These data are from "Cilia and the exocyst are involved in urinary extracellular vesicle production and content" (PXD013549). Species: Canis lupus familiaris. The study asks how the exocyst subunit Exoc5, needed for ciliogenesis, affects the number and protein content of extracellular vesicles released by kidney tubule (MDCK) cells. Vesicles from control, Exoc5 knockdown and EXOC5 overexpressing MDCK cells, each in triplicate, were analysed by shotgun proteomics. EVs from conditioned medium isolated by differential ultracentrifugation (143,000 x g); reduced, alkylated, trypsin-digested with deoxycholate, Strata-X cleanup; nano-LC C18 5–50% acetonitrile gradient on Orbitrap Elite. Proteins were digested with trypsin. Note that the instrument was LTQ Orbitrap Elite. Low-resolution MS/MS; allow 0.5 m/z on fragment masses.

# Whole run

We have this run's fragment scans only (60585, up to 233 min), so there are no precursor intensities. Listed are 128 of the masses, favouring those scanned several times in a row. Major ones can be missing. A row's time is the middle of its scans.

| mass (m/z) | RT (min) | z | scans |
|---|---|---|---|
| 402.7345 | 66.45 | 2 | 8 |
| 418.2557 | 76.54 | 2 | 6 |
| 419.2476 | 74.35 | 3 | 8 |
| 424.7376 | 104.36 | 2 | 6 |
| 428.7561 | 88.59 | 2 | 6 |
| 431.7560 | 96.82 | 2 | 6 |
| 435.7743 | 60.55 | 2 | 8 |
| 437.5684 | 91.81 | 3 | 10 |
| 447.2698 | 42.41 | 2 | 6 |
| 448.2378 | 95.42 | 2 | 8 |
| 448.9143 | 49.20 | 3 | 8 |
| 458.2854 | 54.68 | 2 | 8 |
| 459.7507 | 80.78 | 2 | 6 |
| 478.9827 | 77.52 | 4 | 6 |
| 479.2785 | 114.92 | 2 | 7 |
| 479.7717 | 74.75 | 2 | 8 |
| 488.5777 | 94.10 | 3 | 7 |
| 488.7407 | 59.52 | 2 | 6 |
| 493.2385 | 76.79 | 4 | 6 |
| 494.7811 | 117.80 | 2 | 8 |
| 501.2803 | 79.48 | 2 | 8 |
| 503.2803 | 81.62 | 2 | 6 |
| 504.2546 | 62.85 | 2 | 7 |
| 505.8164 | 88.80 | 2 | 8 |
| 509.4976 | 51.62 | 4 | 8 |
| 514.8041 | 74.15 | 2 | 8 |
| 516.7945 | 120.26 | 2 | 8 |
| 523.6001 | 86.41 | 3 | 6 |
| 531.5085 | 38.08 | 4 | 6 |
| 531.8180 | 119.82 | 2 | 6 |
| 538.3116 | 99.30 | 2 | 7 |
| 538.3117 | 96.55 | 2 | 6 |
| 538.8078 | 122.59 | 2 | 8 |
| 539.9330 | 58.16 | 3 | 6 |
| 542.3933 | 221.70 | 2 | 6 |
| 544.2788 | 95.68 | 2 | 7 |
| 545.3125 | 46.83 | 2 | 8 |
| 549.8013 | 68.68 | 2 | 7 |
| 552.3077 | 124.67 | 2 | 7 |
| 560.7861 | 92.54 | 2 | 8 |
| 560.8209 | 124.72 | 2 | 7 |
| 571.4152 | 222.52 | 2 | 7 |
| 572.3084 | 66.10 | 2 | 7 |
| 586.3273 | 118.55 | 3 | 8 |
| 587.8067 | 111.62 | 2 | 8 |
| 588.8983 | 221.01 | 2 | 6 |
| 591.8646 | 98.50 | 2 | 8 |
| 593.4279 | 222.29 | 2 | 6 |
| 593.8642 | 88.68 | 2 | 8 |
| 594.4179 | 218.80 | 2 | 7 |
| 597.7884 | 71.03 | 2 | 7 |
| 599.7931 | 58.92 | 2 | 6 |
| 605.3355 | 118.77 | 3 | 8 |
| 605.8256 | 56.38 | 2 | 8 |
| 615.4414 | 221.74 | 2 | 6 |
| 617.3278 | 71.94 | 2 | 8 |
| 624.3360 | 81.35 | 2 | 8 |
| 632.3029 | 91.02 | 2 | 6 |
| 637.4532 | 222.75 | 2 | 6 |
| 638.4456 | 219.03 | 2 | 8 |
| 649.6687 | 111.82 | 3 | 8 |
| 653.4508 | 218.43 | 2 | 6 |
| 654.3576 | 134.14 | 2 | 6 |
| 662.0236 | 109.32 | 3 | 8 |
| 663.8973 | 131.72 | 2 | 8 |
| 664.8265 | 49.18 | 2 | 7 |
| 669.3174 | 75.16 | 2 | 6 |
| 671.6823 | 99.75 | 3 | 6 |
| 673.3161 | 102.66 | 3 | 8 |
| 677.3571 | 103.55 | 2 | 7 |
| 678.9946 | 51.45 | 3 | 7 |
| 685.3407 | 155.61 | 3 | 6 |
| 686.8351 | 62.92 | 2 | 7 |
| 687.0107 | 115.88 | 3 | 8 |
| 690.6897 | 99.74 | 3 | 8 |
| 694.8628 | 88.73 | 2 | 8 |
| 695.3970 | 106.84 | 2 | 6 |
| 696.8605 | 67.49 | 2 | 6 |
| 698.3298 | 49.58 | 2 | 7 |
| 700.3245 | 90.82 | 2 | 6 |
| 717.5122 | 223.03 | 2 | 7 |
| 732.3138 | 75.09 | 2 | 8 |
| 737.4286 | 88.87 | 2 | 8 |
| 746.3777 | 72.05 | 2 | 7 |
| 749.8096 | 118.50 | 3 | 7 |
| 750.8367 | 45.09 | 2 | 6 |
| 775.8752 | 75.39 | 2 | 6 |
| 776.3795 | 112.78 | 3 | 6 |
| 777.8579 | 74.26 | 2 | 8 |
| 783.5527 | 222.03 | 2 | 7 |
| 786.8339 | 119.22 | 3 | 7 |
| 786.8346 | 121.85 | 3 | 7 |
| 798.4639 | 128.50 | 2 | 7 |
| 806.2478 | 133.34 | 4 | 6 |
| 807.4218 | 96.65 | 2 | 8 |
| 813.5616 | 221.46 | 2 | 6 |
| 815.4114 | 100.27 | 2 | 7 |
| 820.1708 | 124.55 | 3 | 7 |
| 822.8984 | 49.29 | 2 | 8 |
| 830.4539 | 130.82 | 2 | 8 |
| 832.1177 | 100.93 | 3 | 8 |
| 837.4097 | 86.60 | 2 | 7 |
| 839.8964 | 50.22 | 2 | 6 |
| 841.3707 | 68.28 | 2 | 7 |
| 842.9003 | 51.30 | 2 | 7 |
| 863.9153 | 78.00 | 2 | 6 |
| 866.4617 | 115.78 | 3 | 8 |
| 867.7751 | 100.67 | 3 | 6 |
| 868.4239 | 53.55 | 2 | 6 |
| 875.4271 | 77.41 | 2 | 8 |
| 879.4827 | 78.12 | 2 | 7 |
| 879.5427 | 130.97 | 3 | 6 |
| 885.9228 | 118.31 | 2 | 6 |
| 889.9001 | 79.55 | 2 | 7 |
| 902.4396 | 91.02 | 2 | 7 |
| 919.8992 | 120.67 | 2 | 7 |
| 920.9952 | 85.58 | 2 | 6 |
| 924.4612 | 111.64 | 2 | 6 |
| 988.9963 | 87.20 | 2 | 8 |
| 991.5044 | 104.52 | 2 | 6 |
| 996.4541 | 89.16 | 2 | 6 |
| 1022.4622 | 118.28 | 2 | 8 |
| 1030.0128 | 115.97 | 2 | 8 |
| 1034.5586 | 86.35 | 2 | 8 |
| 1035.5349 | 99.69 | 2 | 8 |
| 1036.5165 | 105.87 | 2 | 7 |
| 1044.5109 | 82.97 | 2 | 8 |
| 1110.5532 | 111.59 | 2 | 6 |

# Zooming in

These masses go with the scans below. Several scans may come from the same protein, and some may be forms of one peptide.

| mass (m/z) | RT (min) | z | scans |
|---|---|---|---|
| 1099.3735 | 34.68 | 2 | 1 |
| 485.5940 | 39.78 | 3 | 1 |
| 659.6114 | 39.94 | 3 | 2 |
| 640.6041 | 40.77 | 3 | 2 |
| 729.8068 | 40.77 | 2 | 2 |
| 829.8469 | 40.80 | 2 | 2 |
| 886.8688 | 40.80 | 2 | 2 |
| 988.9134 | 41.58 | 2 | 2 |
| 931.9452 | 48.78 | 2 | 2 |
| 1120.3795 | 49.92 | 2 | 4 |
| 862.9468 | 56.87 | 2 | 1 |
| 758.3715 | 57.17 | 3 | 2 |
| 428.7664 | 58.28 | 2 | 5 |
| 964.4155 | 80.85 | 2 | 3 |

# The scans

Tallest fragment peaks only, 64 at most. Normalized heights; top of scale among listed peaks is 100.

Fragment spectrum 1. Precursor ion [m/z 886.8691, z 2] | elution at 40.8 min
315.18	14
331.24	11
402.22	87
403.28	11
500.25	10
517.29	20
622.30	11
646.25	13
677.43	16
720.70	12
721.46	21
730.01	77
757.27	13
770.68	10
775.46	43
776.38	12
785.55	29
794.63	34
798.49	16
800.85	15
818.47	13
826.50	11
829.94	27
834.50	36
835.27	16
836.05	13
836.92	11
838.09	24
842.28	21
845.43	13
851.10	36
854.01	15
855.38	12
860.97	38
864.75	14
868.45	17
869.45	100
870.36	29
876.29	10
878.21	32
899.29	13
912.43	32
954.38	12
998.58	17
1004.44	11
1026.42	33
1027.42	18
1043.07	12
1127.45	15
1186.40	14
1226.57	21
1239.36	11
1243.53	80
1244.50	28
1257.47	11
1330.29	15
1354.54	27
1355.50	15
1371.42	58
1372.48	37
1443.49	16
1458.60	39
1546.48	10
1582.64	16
Interpreted peaks: 331.24 y3 +GVR, 402.22 y4 +A, 517.29 y5 +D, 646.25 y6 +E, 775.46 y7 +E, 912.43 y8 +H, 1026.42 y9 +N, 1186.40 y10 +C(+57.02), 1243.53 y11 +G, 622.30 y11 2+, 1458.60 y13 +SQ, 730.01 y13 2+, 794.63 y14 2+ +E, 829.94 y15 2+ +A, 315.18 b3 +NAE, 1127.45 b10, 500.25 y5-NH3, 757.27 y7-H2O, 1239.36 b11-NH3, 677.43 y12-H2O 2+ or b12-H2O 2+, 1354.54 y12-NH3 or b12-NH3, 1371.42 y12 or b12, 878.21 p-H2O 2+, 403.28 y4 13C, 776.38 y7 13C, 1027.42 y9 13C, 1244.50 y11 13C
Plausible peptides:
1. NAESQGC(+57.02)NHEEDAGVR | firm

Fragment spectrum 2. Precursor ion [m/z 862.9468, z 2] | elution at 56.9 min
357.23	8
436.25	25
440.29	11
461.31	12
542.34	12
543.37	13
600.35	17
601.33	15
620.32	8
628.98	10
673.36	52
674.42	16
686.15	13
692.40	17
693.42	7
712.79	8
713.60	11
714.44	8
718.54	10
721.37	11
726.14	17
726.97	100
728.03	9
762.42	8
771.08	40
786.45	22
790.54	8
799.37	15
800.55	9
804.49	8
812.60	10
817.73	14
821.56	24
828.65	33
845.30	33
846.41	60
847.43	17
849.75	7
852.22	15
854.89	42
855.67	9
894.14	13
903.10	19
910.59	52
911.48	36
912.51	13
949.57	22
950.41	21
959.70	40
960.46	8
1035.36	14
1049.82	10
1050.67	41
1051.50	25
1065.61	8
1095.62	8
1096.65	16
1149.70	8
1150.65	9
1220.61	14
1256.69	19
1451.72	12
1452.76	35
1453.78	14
Interpreted peaks: 600.35 y5, 910.59 y8 +PVN, 1095.62 y10 +GK, 1451.72 y13 +PVC(+57.02), 854.89 p-NH3 2+, 911.48 y8 13C
Plausible peptides:
1. C(+57.02)LPVC(+57.02)GKPVNPVEQK | good

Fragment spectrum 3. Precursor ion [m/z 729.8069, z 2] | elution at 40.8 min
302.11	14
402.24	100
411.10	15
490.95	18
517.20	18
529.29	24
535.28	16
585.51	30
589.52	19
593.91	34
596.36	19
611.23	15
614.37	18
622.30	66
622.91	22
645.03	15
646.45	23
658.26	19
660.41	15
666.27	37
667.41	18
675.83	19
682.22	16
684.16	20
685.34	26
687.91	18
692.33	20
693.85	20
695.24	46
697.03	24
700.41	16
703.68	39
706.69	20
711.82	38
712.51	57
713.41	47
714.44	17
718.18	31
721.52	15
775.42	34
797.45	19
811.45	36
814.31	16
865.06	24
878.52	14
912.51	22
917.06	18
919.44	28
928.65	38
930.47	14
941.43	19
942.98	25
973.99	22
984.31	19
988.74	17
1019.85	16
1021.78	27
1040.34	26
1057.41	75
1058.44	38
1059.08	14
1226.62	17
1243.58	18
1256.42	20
Compared with scan 1, this peptide measures about 314.12 Da lighter. Recurring here: that scan's y4, y5, y6, y7, y8, y11 and y11 2+.
Interpreted peaks: 402.24 y4, 517.20 y5 +D, 646.45 y6 +E, 775.42 y7 +E, 912.51 y8 +H, 593.91 y10 2+ +C(+57.02)N, 1243.58 y11 +G, 622.30 y11 2+, 684.16 b6, 1057.41 b9 +EED, 666.27 b6-H2O, 1040.34 b9-NH3, 529.29 b5-H2O or b9 2+, 667.41 b6-H2O 13C, 1058.44 b9 13C
Plausible peptides:
1. SQGC(+57.02)NHEEDAGVR | firm

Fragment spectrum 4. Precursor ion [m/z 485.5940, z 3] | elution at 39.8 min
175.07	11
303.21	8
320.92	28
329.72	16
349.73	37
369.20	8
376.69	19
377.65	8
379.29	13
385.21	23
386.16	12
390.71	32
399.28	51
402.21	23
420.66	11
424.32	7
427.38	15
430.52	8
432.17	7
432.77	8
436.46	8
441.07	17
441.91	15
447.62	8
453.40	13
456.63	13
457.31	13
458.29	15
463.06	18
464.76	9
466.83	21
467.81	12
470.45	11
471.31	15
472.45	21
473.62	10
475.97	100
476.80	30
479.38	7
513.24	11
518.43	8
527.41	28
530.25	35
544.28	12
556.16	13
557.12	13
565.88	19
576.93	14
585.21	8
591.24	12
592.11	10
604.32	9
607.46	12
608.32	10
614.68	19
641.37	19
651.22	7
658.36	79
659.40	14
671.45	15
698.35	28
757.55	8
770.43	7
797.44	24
Interpreted peaks: 175.07 y1 +R, 303.21 y2 +Q, 402.21 y3 +V, 530.25 y4 +Q, 658.36 y5 +Q, 379.29 y6 2+ +V, 591.24 y10 2+, 432.17 y11 3+ +I, 544.28 b4, 698.35 b6 +PG, 349.73 b6 2+, 797.44 b7 +V, 399.28 b7 2+, 527.41 b9 2+ +QQ, 576.93 b10 2+ +V, 385.21 y3-NH3, 518.43 b9-H2O 2+, 513.24 y9 2+ or y4-NH3, 659.40 y5 13C
Plausible peptides:
1. C(+57.02)IRNPGVQQVQR | firm

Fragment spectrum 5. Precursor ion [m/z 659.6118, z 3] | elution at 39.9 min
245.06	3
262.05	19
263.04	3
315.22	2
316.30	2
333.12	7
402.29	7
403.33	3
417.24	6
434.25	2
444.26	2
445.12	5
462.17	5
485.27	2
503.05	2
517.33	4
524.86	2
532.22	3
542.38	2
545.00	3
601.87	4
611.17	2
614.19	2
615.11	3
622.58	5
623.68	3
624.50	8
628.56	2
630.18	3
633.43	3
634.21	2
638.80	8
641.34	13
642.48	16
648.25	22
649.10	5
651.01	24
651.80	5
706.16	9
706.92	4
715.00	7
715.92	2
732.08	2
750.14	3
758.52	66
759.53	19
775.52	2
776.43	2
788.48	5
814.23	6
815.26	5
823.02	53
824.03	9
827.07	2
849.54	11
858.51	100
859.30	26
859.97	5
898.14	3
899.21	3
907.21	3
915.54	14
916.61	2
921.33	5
Interpreted peaks: 402.29 y4, 517.33 y5 +D, 485.27 y8 2+ +H(+57.02)EE, 651.01 y11 2+ +GC(+57.02)N, 758.52 y13 2+ +SQ, 823.02 y14 2+ +E, 858.51 y15 2+ +A, 915.54 y16 2+ +N, 262.05 b2 +FN, 333.12 b3 +A, 462.17 b4 +E, 849.54 y15-H2O 2+
Plausible peptides:
1. FNAESQGC(+57.02)NH(+57.02)EEDAGVR | fair
2. FNAESQGC(+57.02)NHE(+57.02)EDAGVR | speculative
3. FNAESQGC(+57.02)NHEE(+57.02)DAGVR | speculative
The site of the modification is ambiguous.

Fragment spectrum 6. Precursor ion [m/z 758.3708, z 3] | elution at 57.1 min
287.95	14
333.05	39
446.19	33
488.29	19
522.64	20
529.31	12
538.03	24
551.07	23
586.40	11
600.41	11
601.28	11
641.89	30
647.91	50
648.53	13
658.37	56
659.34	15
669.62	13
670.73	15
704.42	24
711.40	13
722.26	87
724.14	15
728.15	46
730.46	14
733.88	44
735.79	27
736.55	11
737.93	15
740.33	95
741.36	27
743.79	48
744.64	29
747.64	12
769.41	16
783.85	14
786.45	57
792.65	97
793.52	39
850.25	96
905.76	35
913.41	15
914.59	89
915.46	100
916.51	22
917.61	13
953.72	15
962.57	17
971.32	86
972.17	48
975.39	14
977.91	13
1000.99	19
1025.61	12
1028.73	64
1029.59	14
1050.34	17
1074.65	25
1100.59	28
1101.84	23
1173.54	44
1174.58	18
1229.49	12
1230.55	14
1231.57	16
Interpreted peaks: 658.37 y6, 786.45 y7 +Q, 915.46 y8 +E, 1100.59 y10 +GK, 551.07 y10 2+, 600.41 y11 2+ +V, 728.15 y13 2+ +RV, 792.65 y14 2+ +E, 850.25 y15 2+ +D, 914.59 y16 2+ +E, 971.32 y17 2+ +L, 647.91 y17 3+, 1028.73 y18 2+ +D, 333.05 b2 +(+57.02)-C(+57.02)D, 446.19 b3 +L, 975.39 b7, 488.29 b7 2+, 538.03 b8 2+ +V, 1173.54 b9 +V, 1230.55 b10 +G, 1050.34 b18 2+, 769.41 y7-NH3, 659.34 y6 13C, 916.51 y8 13C, 1174.58 b9 13C
Plausible peptides:
1. (+57.02)-C(+57.02)DLEDERVVGKEQGQNLAR | good
2. C(+57.02)D(+57.02)LEDERVVGKEQGQNLAR | speculative
The site of the modification is ambiguous.

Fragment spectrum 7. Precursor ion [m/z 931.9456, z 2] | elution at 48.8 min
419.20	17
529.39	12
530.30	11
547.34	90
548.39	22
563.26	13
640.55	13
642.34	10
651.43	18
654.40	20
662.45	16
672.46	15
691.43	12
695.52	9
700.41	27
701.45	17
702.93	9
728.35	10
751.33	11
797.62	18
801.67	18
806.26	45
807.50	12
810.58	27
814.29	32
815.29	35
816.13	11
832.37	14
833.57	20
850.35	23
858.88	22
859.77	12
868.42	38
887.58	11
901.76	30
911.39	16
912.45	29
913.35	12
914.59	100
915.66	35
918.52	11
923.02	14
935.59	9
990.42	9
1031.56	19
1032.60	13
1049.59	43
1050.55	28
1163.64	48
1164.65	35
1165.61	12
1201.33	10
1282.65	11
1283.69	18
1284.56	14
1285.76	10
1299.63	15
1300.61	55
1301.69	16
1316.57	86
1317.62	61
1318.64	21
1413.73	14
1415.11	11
Interpreted peaks: 547.34 y4, 662.45 y5 +D, 935.59 y8 +GQ(+0.98)S, 1049.59 y9 +N, 1163.64 y10 +N, 1300.61 y11 +H, 1413.73 y12 +I, 815.29 y14 2+ +SQ, 563.26 b5, 700.41 b6 +H, 814.29 b7 +N, 1316.57 b12, 810.58 b14 2+ +FR, 529.39 y4-H2O, 1282.65 y11-H2O, 911.39 b8-NH3, 1299.63 b12-NH3, 672.46 a6, 923.02 p-H2O 2+, 548.39 y4 13C, 1050.55 y9 13C, 1164.65 y10 13C, 1301.69 y11 13C, 1317.62 b12 13C
Plausible peptides:
1. FSSQIHNNGQ(+0.98)SDFRPK | fair
2. FSSQIHNN(+0.98)GQSDFRPK | speculative
The site of the modification is ambiguous.

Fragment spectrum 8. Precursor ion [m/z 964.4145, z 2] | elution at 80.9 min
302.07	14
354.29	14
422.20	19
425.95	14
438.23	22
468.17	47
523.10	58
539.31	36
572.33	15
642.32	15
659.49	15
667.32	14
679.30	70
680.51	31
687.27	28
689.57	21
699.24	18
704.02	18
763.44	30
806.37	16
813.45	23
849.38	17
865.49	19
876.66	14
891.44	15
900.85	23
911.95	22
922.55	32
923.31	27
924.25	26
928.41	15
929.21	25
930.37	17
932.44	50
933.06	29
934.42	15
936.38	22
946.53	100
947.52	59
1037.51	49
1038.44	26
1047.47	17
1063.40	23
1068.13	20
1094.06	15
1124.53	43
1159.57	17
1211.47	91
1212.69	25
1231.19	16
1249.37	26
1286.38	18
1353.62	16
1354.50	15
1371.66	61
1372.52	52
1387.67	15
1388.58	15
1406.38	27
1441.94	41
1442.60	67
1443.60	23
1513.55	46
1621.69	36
Interpreted peaks: 422.20 y3 +DC(+57.02)K, 523.10 y4 +T, 679.30 y6 +GV, 865.49 y7 +W, 922.55 y8 +G, 1037.51 y9 +N(+0.98), 1124.53 y10 +S, 1211.47 y11 +S, 1371.66 y12 +C(+57.02), 1442.60 y13 +A, 1513.55 y14 +A, 302.07 b3 +EAT, 891.44 b9, 1063.40 b11 +N(+0.98)G, 1621.69 b16, 1353.62 y12-H2O, 468.17 b5-H2O, 539.31 b6-H2O, 699.24 b7-H2O, 1387.67 b14-H2O, 1388.58 b14-NH3, 1038.44 y9 13C, 1372.52 y12 13C, 1443.60 y13 13C
Plausible peptides:
1. EATLAAC(+57.02)SSN(+0.98)GWGVTDC(+57.02)K | good

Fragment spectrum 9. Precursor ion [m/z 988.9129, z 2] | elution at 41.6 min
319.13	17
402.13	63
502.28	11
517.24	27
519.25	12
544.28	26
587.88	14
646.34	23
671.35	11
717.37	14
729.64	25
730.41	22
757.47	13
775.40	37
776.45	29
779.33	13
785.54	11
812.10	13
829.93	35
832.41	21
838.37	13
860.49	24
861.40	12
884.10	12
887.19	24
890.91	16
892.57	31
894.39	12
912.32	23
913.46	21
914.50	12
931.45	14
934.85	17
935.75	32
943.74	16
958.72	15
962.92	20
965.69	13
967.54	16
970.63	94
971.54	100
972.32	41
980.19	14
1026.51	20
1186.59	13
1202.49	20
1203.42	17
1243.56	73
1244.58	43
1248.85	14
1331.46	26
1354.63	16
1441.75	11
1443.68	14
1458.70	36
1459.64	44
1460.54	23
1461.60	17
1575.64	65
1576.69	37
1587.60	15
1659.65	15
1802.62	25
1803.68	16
Against scan 1, this peptide measures about 204.09 Da heavier. The peaks in common include that scan's y6, y7, y8, y9, y10, y11, y13 and y15 2+. Moved by the same mass: scan 1's b3 to 519.25 (b4 here), b10 to 1331.46 (b11 here).
Interpreted peaks: 402.13 y4, 517.24 y5 +D, 646.34 y6 +E, 775.40 y7 +E, 912.32 y8 +H, 1026.51 y9 +N, 1186.59 y10 +C(+57.02), 1243.56 y11 +G, 1458.70 y13 +SQ, 1587.60 y14 +E, 829.93 y15 2+ +A, 887.19 y16 2+ +N, 319.13 b2 +(+57.02)-FN, 519.25 b4 +AE, 1202.49 b10, 1331.46 b11 +E, 1575.64 b13 +ED, 1802.62 b16 +AGV, 894.39 y8-H2O, 1354.63 y12-NH3, 502.28 b4-NH3, 717.37 b6-NH3, 980.19 p-H2O 2+, 1203.42 b10 13C, 1244.58 y11 13C, 1576.69 b13 13C, 1803.68 b16 13C
Plausible peptides:
1. (+57.02)-FNAESQGC(+57.02)NHEEDAGVR | fair

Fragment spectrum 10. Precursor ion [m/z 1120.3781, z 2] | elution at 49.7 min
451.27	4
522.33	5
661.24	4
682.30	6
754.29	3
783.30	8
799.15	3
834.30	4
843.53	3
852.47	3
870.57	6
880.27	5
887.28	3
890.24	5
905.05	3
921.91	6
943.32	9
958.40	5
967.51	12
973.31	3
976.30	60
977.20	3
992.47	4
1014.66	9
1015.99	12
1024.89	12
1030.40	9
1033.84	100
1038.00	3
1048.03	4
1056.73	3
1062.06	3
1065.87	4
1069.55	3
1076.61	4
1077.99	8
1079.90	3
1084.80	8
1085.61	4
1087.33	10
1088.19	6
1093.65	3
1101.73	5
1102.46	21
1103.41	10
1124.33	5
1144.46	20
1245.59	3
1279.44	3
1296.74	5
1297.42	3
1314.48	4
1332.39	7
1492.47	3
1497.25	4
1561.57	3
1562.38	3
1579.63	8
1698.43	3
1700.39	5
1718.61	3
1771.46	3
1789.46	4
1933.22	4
Interpreted peaks: 451.27 y4, 522.33 y5 +A, 682.30 y6 +C(+57.02), 783.30 y7 +T, 943.32 y8 +C(+57.02), 1030.40 y9 +S, 1087.33 y10 +G, 1144.46 y11 +G, 1245.59 y12 +T, 1332.39 y13 +S, 1492.47 y14 +C(+57.02), 1579.63 y15 +S, 870.57 y16 2+ +C(+57.02), 976.30 y18 2+ +PD, 1033.84 y19 2+ +D, 661.24 b5, 1297.42 b12, 1718.61 b15 +C(+57.02)TC(+57.02), 1789.46 b16 +A, 1069.55 y10-H2O, 1314.48 y13-H2O, 1561.57 y15-H2O, 1024.89 y19-H2O 2+, 890.24 b7-H2O, 1279.44 b12-H2O, 880.27 a7, 1088.19 y10 13C, 1562.38 y15-H2O 13C
Plausible peptides:
1. (+42.01)-MDPDC(+57.02)SC(+57.02)STGGSC(+57.02)TC(+57.02)AGSC(+57.02)K | firm

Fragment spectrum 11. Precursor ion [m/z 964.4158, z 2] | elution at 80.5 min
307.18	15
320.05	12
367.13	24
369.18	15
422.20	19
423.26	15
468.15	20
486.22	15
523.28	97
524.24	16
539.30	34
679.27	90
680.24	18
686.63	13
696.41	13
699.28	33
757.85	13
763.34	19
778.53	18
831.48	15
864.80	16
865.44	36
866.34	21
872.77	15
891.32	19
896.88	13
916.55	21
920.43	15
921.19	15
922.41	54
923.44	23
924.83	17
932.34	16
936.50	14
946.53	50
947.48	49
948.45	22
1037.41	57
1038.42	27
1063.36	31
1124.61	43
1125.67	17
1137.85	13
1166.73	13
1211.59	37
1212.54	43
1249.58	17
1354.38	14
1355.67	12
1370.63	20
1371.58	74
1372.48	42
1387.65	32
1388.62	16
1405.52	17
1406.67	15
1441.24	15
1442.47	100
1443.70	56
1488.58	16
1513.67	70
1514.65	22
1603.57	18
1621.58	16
The same precursor as scan 8 and at about the same time. Recurring here: that scan's y7, y8, y9, y10, y11, y12, y13 and y14.
Interpreted peaks: 307.18 y2 +C(+57.02)K, 422.20 y3 +D, 523.28 y4 +T, 679.27 y6 +GV, 865.44 y7 +W, 922.41 y8 +G, 1037.41 y9 +N(+0.98), 1124.61 y10 +S, 1211.59 y11 +S, 1371.58 y12 +C(+57.02), 686.63 y12 2+, 1442.47 y13 +A, 1513.67 y14 +A, 486.22 b5, 891.32 b9, 1063.36 b11 +N(+0.98)G, 1249.58 b12 +W, 1405.52 b14 +GV, 1621.58 b16 +TD, 468.15 b5-H2O, 539.30 b6-H2O, 699.28 b7-H2O, 1387.65 b14-H2O, 1488.58 b15-H2O, 1603.57 b16-H2O, 524.24 y4 13C, 680.24 y6 13C, 866.34 y7 13C, 923.44 y8 13C, 1038.42 y9 13C, 1125.67 y10 13C, 1372.48 y12 13C, 1406.67 b14 13C, 1514.65 y14 13C
Plausible peptides:
1. EATLAAC(+57.02)SSN(+0.98)GWGVTDC(+57.02)K | firm

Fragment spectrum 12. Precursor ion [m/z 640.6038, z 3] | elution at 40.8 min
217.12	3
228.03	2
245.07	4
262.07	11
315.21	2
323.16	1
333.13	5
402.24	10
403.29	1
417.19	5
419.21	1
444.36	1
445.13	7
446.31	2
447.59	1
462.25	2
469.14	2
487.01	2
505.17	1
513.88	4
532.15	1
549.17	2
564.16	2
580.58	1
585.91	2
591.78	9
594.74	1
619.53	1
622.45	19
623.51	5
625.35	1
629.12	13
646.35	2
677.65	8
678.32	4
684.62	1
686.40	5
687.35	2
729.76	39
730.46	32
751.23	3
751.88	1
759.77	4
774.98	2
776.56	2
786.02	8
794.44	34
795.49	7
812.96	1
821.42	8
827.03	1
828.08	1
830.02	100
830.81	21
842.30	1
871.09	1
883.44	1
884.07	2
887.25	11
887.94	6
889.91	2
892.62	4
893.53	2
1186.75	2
Compared with scan 1, the neutral mass is about 147.07 Da heavier. Shared peaks include scan 1's y4, y11 2+, y13 2+, y14 2+ and y15 2+. Moved by the same mass: that scan's b3 to 462.25 (b4 here).
Interpreted peaks: 402.24 y4, 513.88 y9 2+, 622.45 y11 2+ +GC(+57.02), 686.40 y12 2+ +Q, 729.76 y13 2+ +S, 487.01 y13 3+, 794.44 y14 2+ +E, 830.02 y15 2+ +A, 887.25 y16 2+ +N, 591.78 y16 3+, 262.07 b2 +FN, 333.13 b3 +A, 462.25 b4 +E, 549.17 b5 +S, 759.77 b13 2+, 245.07 b2-NH3, 315.21 b3-H2O, 445.13 b4-NH3, 564.16 b10-H2O 2+, 403.29 y4 13C, 446.31 b4-NH3 13C
Plausible peptides:
1. FNAESQGC(+57.02)NHEEDAGVR | firm

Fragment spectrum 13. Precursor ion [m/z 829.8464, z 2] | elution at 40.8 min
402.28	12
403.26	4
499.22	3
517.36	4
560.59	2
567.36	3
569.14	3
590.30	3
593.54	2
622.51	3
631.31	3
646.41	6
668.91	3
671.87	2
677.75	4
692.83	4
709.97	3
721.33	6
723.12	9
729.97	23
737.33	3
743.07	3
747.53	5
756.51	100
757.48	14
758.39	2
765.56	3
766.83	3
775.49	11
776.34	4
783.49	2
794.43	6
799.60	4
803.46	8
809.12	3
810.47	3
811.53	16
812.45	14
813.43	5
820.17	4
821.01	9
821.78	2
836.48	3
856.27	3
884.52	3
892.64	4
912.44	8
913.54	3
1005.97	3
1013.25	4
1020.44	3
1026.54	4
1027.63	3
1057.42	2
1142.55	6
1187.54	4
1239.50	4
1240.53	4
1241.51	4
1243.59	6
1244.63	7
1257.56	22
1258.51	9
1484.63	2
Compared with scan 1, this peptide measures about 114.05 Da lighter. Shared peaks include that scan's y5, y6, y7, y8, y9, y11, y13 2+ and y14 2+.
Interpreted peaks: 402.28 y4, 517.36 y5 +D, 646.41 y6 +E, 775.49 y7 +E, 912.44 y8 +H, 1026.54 y9 +N, 1243.59 y11 +GC(+57.02), 729.97 y13 2+ +SQ, 794.43 y14 2+ +E, 884.52 b8, 1142.55 b10 +EE, 1257.56 b11 +D, 1484.63 b14 +AGV, 1239.50 b11-H2O, 1240.53 b11-NH3, 821.01 p-H2O 2+, 403.26 y4 13C, 776.34 y7 13C, 913.54 y8 13C, 1027.63 y9 13C, 1241.51 b11-NH3 13C, 1258.51 b11 13C
Plausible peptides:
1. AESQGC(+57.02)NHEEDAGVR | firm

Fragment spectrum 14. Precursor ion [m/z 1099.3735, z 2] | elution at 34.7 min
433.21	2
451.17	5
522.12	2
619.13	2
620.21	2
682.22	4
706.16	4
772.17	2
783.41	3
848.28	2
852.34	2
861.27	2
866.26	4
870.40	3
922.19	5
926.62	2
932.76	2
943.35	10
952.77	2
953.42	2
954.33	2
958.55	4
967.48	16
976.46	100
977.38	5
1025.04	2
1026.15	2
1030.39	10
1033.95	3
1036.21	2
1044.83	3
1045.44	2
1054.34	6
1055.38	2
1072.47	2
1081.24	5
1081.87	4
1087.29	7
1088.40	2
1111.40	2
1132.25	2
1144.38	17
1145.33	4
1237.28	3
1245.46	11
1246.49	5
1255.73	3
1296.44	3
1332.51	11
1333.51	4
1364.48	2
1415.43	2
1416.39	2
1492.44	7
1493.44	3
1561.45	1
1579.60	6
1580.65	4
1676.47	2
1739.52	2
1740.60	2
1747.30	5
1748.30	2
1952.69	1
Compared with scan 10, this peptide measures about 42.01 Da lighter. Shared peaks include that scan's y11, y12, y13, y14, y15, y16 2+, y18 2+ and y19 2+. Shifted by that mass: that scan's b5 to 619.13, b15 to 1676.47.
Interpreted peaks: 451.17 y4, 522.12 y5 +A, 682.22 y6 +C(+57.02), 783.41 y7 +T, 943.35 y8 +C(+57.02), 1030.39 y9 +S, 1087.29 y10 +G, 1144.38 y11 +G, 1245.46 y12 +T, 1332.51 y13 +S, 1492.44 y14 +C(+57.02), 1579.60 y15 +S, 870.40 y16 2+ +C(+57.02), 976.46 y18 2+ +PD, 1033.95 y19 2+ +D, 619.13 b5, 706.16 b6 +S, 866.26 b7 +C(+57.02), 953.42 b8 +S, 1054.34 b9 +T, 1111.40 b10 +G, 1415.43 b13 +GSC(+57.02), 1676.47 b15 +TC(+57.02), 433.21 y4-H2O, 967.48 y18-H2O 2+, 1036.21 b9-H2O, 1237.28 b12-H2O, 954.33 b8 13C, 1055.38 b9 13C, 1088.40 y10 13C, 1145.33 y11 13C, 1246.49 y12 13C, 1333.51 y13 13C, 1493.44 y14 13C, 1580.65 y15 13C
Plausible peptides:
1. MDPDC(+57.02)SC(+57.02)STGGSC(+57.02)TC(+57.02)AGSC(+57.02)K | firm

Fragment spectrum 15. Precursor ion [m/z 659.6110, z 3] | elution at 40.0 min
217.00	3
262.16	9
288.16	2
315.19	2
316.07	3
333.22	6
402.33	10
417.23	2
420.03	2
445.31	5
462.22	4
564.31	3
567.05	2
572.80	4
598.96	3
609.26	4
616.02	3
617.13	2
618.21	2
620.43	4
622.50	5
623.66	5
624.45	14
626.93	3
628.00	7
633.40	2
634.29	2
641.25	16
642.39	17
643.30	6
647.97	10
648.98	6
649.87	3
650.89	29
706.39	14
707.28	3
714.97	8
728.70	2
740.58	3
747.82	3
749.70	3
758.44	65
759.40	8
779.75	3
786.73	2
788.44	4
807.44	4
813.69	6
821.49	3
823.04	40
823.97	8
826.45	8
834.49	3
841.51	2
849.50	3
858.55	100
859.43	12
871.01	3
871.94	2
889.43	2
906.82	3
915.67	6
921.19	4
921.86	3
Interpreted peaks: 402.33 y4, 622.50 y10 2+, 650.89 y11 2+ +G, 714.97 y12 2+ +Q, 758.44 y13 2+ +S, 823.04 y14 2+ +E, 858.55 y15 2+ +A, 262.16 b2 +FN, 333.22 b3 +A, 462.22 b4 +E, 788.44 b13 2+
Plausible peptides:
1. FNAESQGC(+57.02)NH(+57.02)EEDAGVR | speculative
2. FNAESQGC(+57.02)NHE(+57.02)EDAGVR | speculative
3. FNAESQGC(+57.02)NHEED(+57.02)AGVR | speculative
4. FNAESQGC(+57.02)NHEE(+57.02)DAGVR | speculative
The site of the modification is ambiguous.

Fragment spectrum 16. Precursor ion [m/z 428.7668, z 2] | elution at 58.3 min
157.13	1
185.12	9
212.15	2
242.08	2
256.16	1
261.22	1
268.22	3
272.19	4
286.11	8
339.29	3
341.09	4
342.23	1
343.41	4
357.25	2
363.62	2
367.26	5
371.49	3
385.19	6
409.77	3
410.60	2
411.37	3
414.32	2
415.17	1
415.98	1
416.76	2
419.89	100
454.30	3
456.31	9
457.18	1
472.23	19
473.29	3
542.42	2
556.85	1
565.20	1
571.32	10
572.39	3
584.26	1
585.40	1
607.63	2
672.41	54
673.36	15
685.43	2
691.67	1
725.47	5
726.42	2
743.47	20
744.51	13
Interpreted peaks: 272.19 y2 +PR, 385.19 y3 +L, 456.31 y4 +A, 725.47 y6 +LR, 472.23 b4, 367.26 y3-H2O, 454.30 b4-H2O, 419.89 p-H2O 2+, 457.18 y4 13C, 473.29 b4 13C, 726.42 y6 13C
Plausible peptides:
1. MLRALPR | speculative
2. VATISLPR | speculative
3. VTIASLPR | speculative
More than one peptide fits the precursor and some of the fragments.

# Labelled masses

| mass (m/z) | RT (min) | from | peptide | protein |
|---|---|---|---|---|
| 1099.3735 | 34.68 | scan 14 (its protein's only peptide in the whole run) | MDPDC(+57.02)SC(+57.02)STGGSC(+57.02)TC(+57.02)AGSC(+57.02)K | MT1 (rests on one peptide) |
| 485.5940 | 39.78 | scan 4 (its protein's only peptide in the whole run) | C(+57.02)IRNPGVQQVQR | LHFPL2 (rests on one peptide) |
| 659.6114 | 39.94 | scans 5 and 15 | FNAESQGC(+57.02)NH(+57.02)EEDAGVR (site uncertain) | Lysyl oxidase homolog (A0A8C0TG60) |
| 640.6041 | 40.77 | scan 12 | FNAESQGC(+57.02)NHEEDAGVR | Lysyl oxidase homolog (A0A8C0TG60) |
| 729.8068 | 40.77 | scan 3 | SQGC(+57.02)NHEEDAGVR | Lysyl oxidase homolog (A0A8C0TG60) |
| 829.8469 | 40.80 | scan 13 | AESQGC(+57.02)NHEEDAGVR | Lysyl oxidase homolog (A0A8C0TG60) |
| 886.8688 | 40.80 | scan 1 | NAESQGC(+57.02)NHEEDAGVR | Lysyl oxidase homolog (A0A8C0TG60) |
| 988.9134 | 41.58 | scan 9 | (+57.02)-FNAESQGC(+57.02)NHEEDAGVR (uncertain) | Lysyl oxidase homolog (A0A8C0TG60), if the peptide is right |
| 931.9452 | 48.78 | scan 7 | FSSQIHNNGQ(+0.98)SDFRPK (site uncertain) | Lysyl oxidase homolog (A0A8C0TG60) |
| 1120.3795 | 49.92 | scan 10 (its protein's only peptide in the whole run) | (+42.01)-MDPDC(+57.02)SC(+57.02)STGGSC(+57.02)TC(+57.02)AGSC(+57.02)K | MT1 (rests on one peptide) |
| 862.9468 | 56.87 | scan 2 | C(+57.02)LPVC(+57.02)GKPVNPVEQK | C1R |
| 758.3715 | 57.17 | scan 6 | (+57.02)-C(+57.02)DLEDERVVGKEQGQNLAR (site uncertain) | RAP1A |
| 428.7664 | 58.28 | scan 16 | MLRALPR (only a guess) | - |
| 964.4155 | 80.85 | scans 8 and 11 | EATLAAC(+57.02)SSN(+0.98)GWGVTDC(+57.02)K | Lysyl oxidase homolog (A0A8C0TG60) |

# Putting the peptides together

- Scans 1, 3, 5, 7, 8, 11, 12 and 13: 6 peptides of Lysyl oxidase homolog (A0A8C0TG60). These scans cover residues 163-180, 438-454 and 630-645 of its 817 residues. Scans 9 and 15 may belong here too.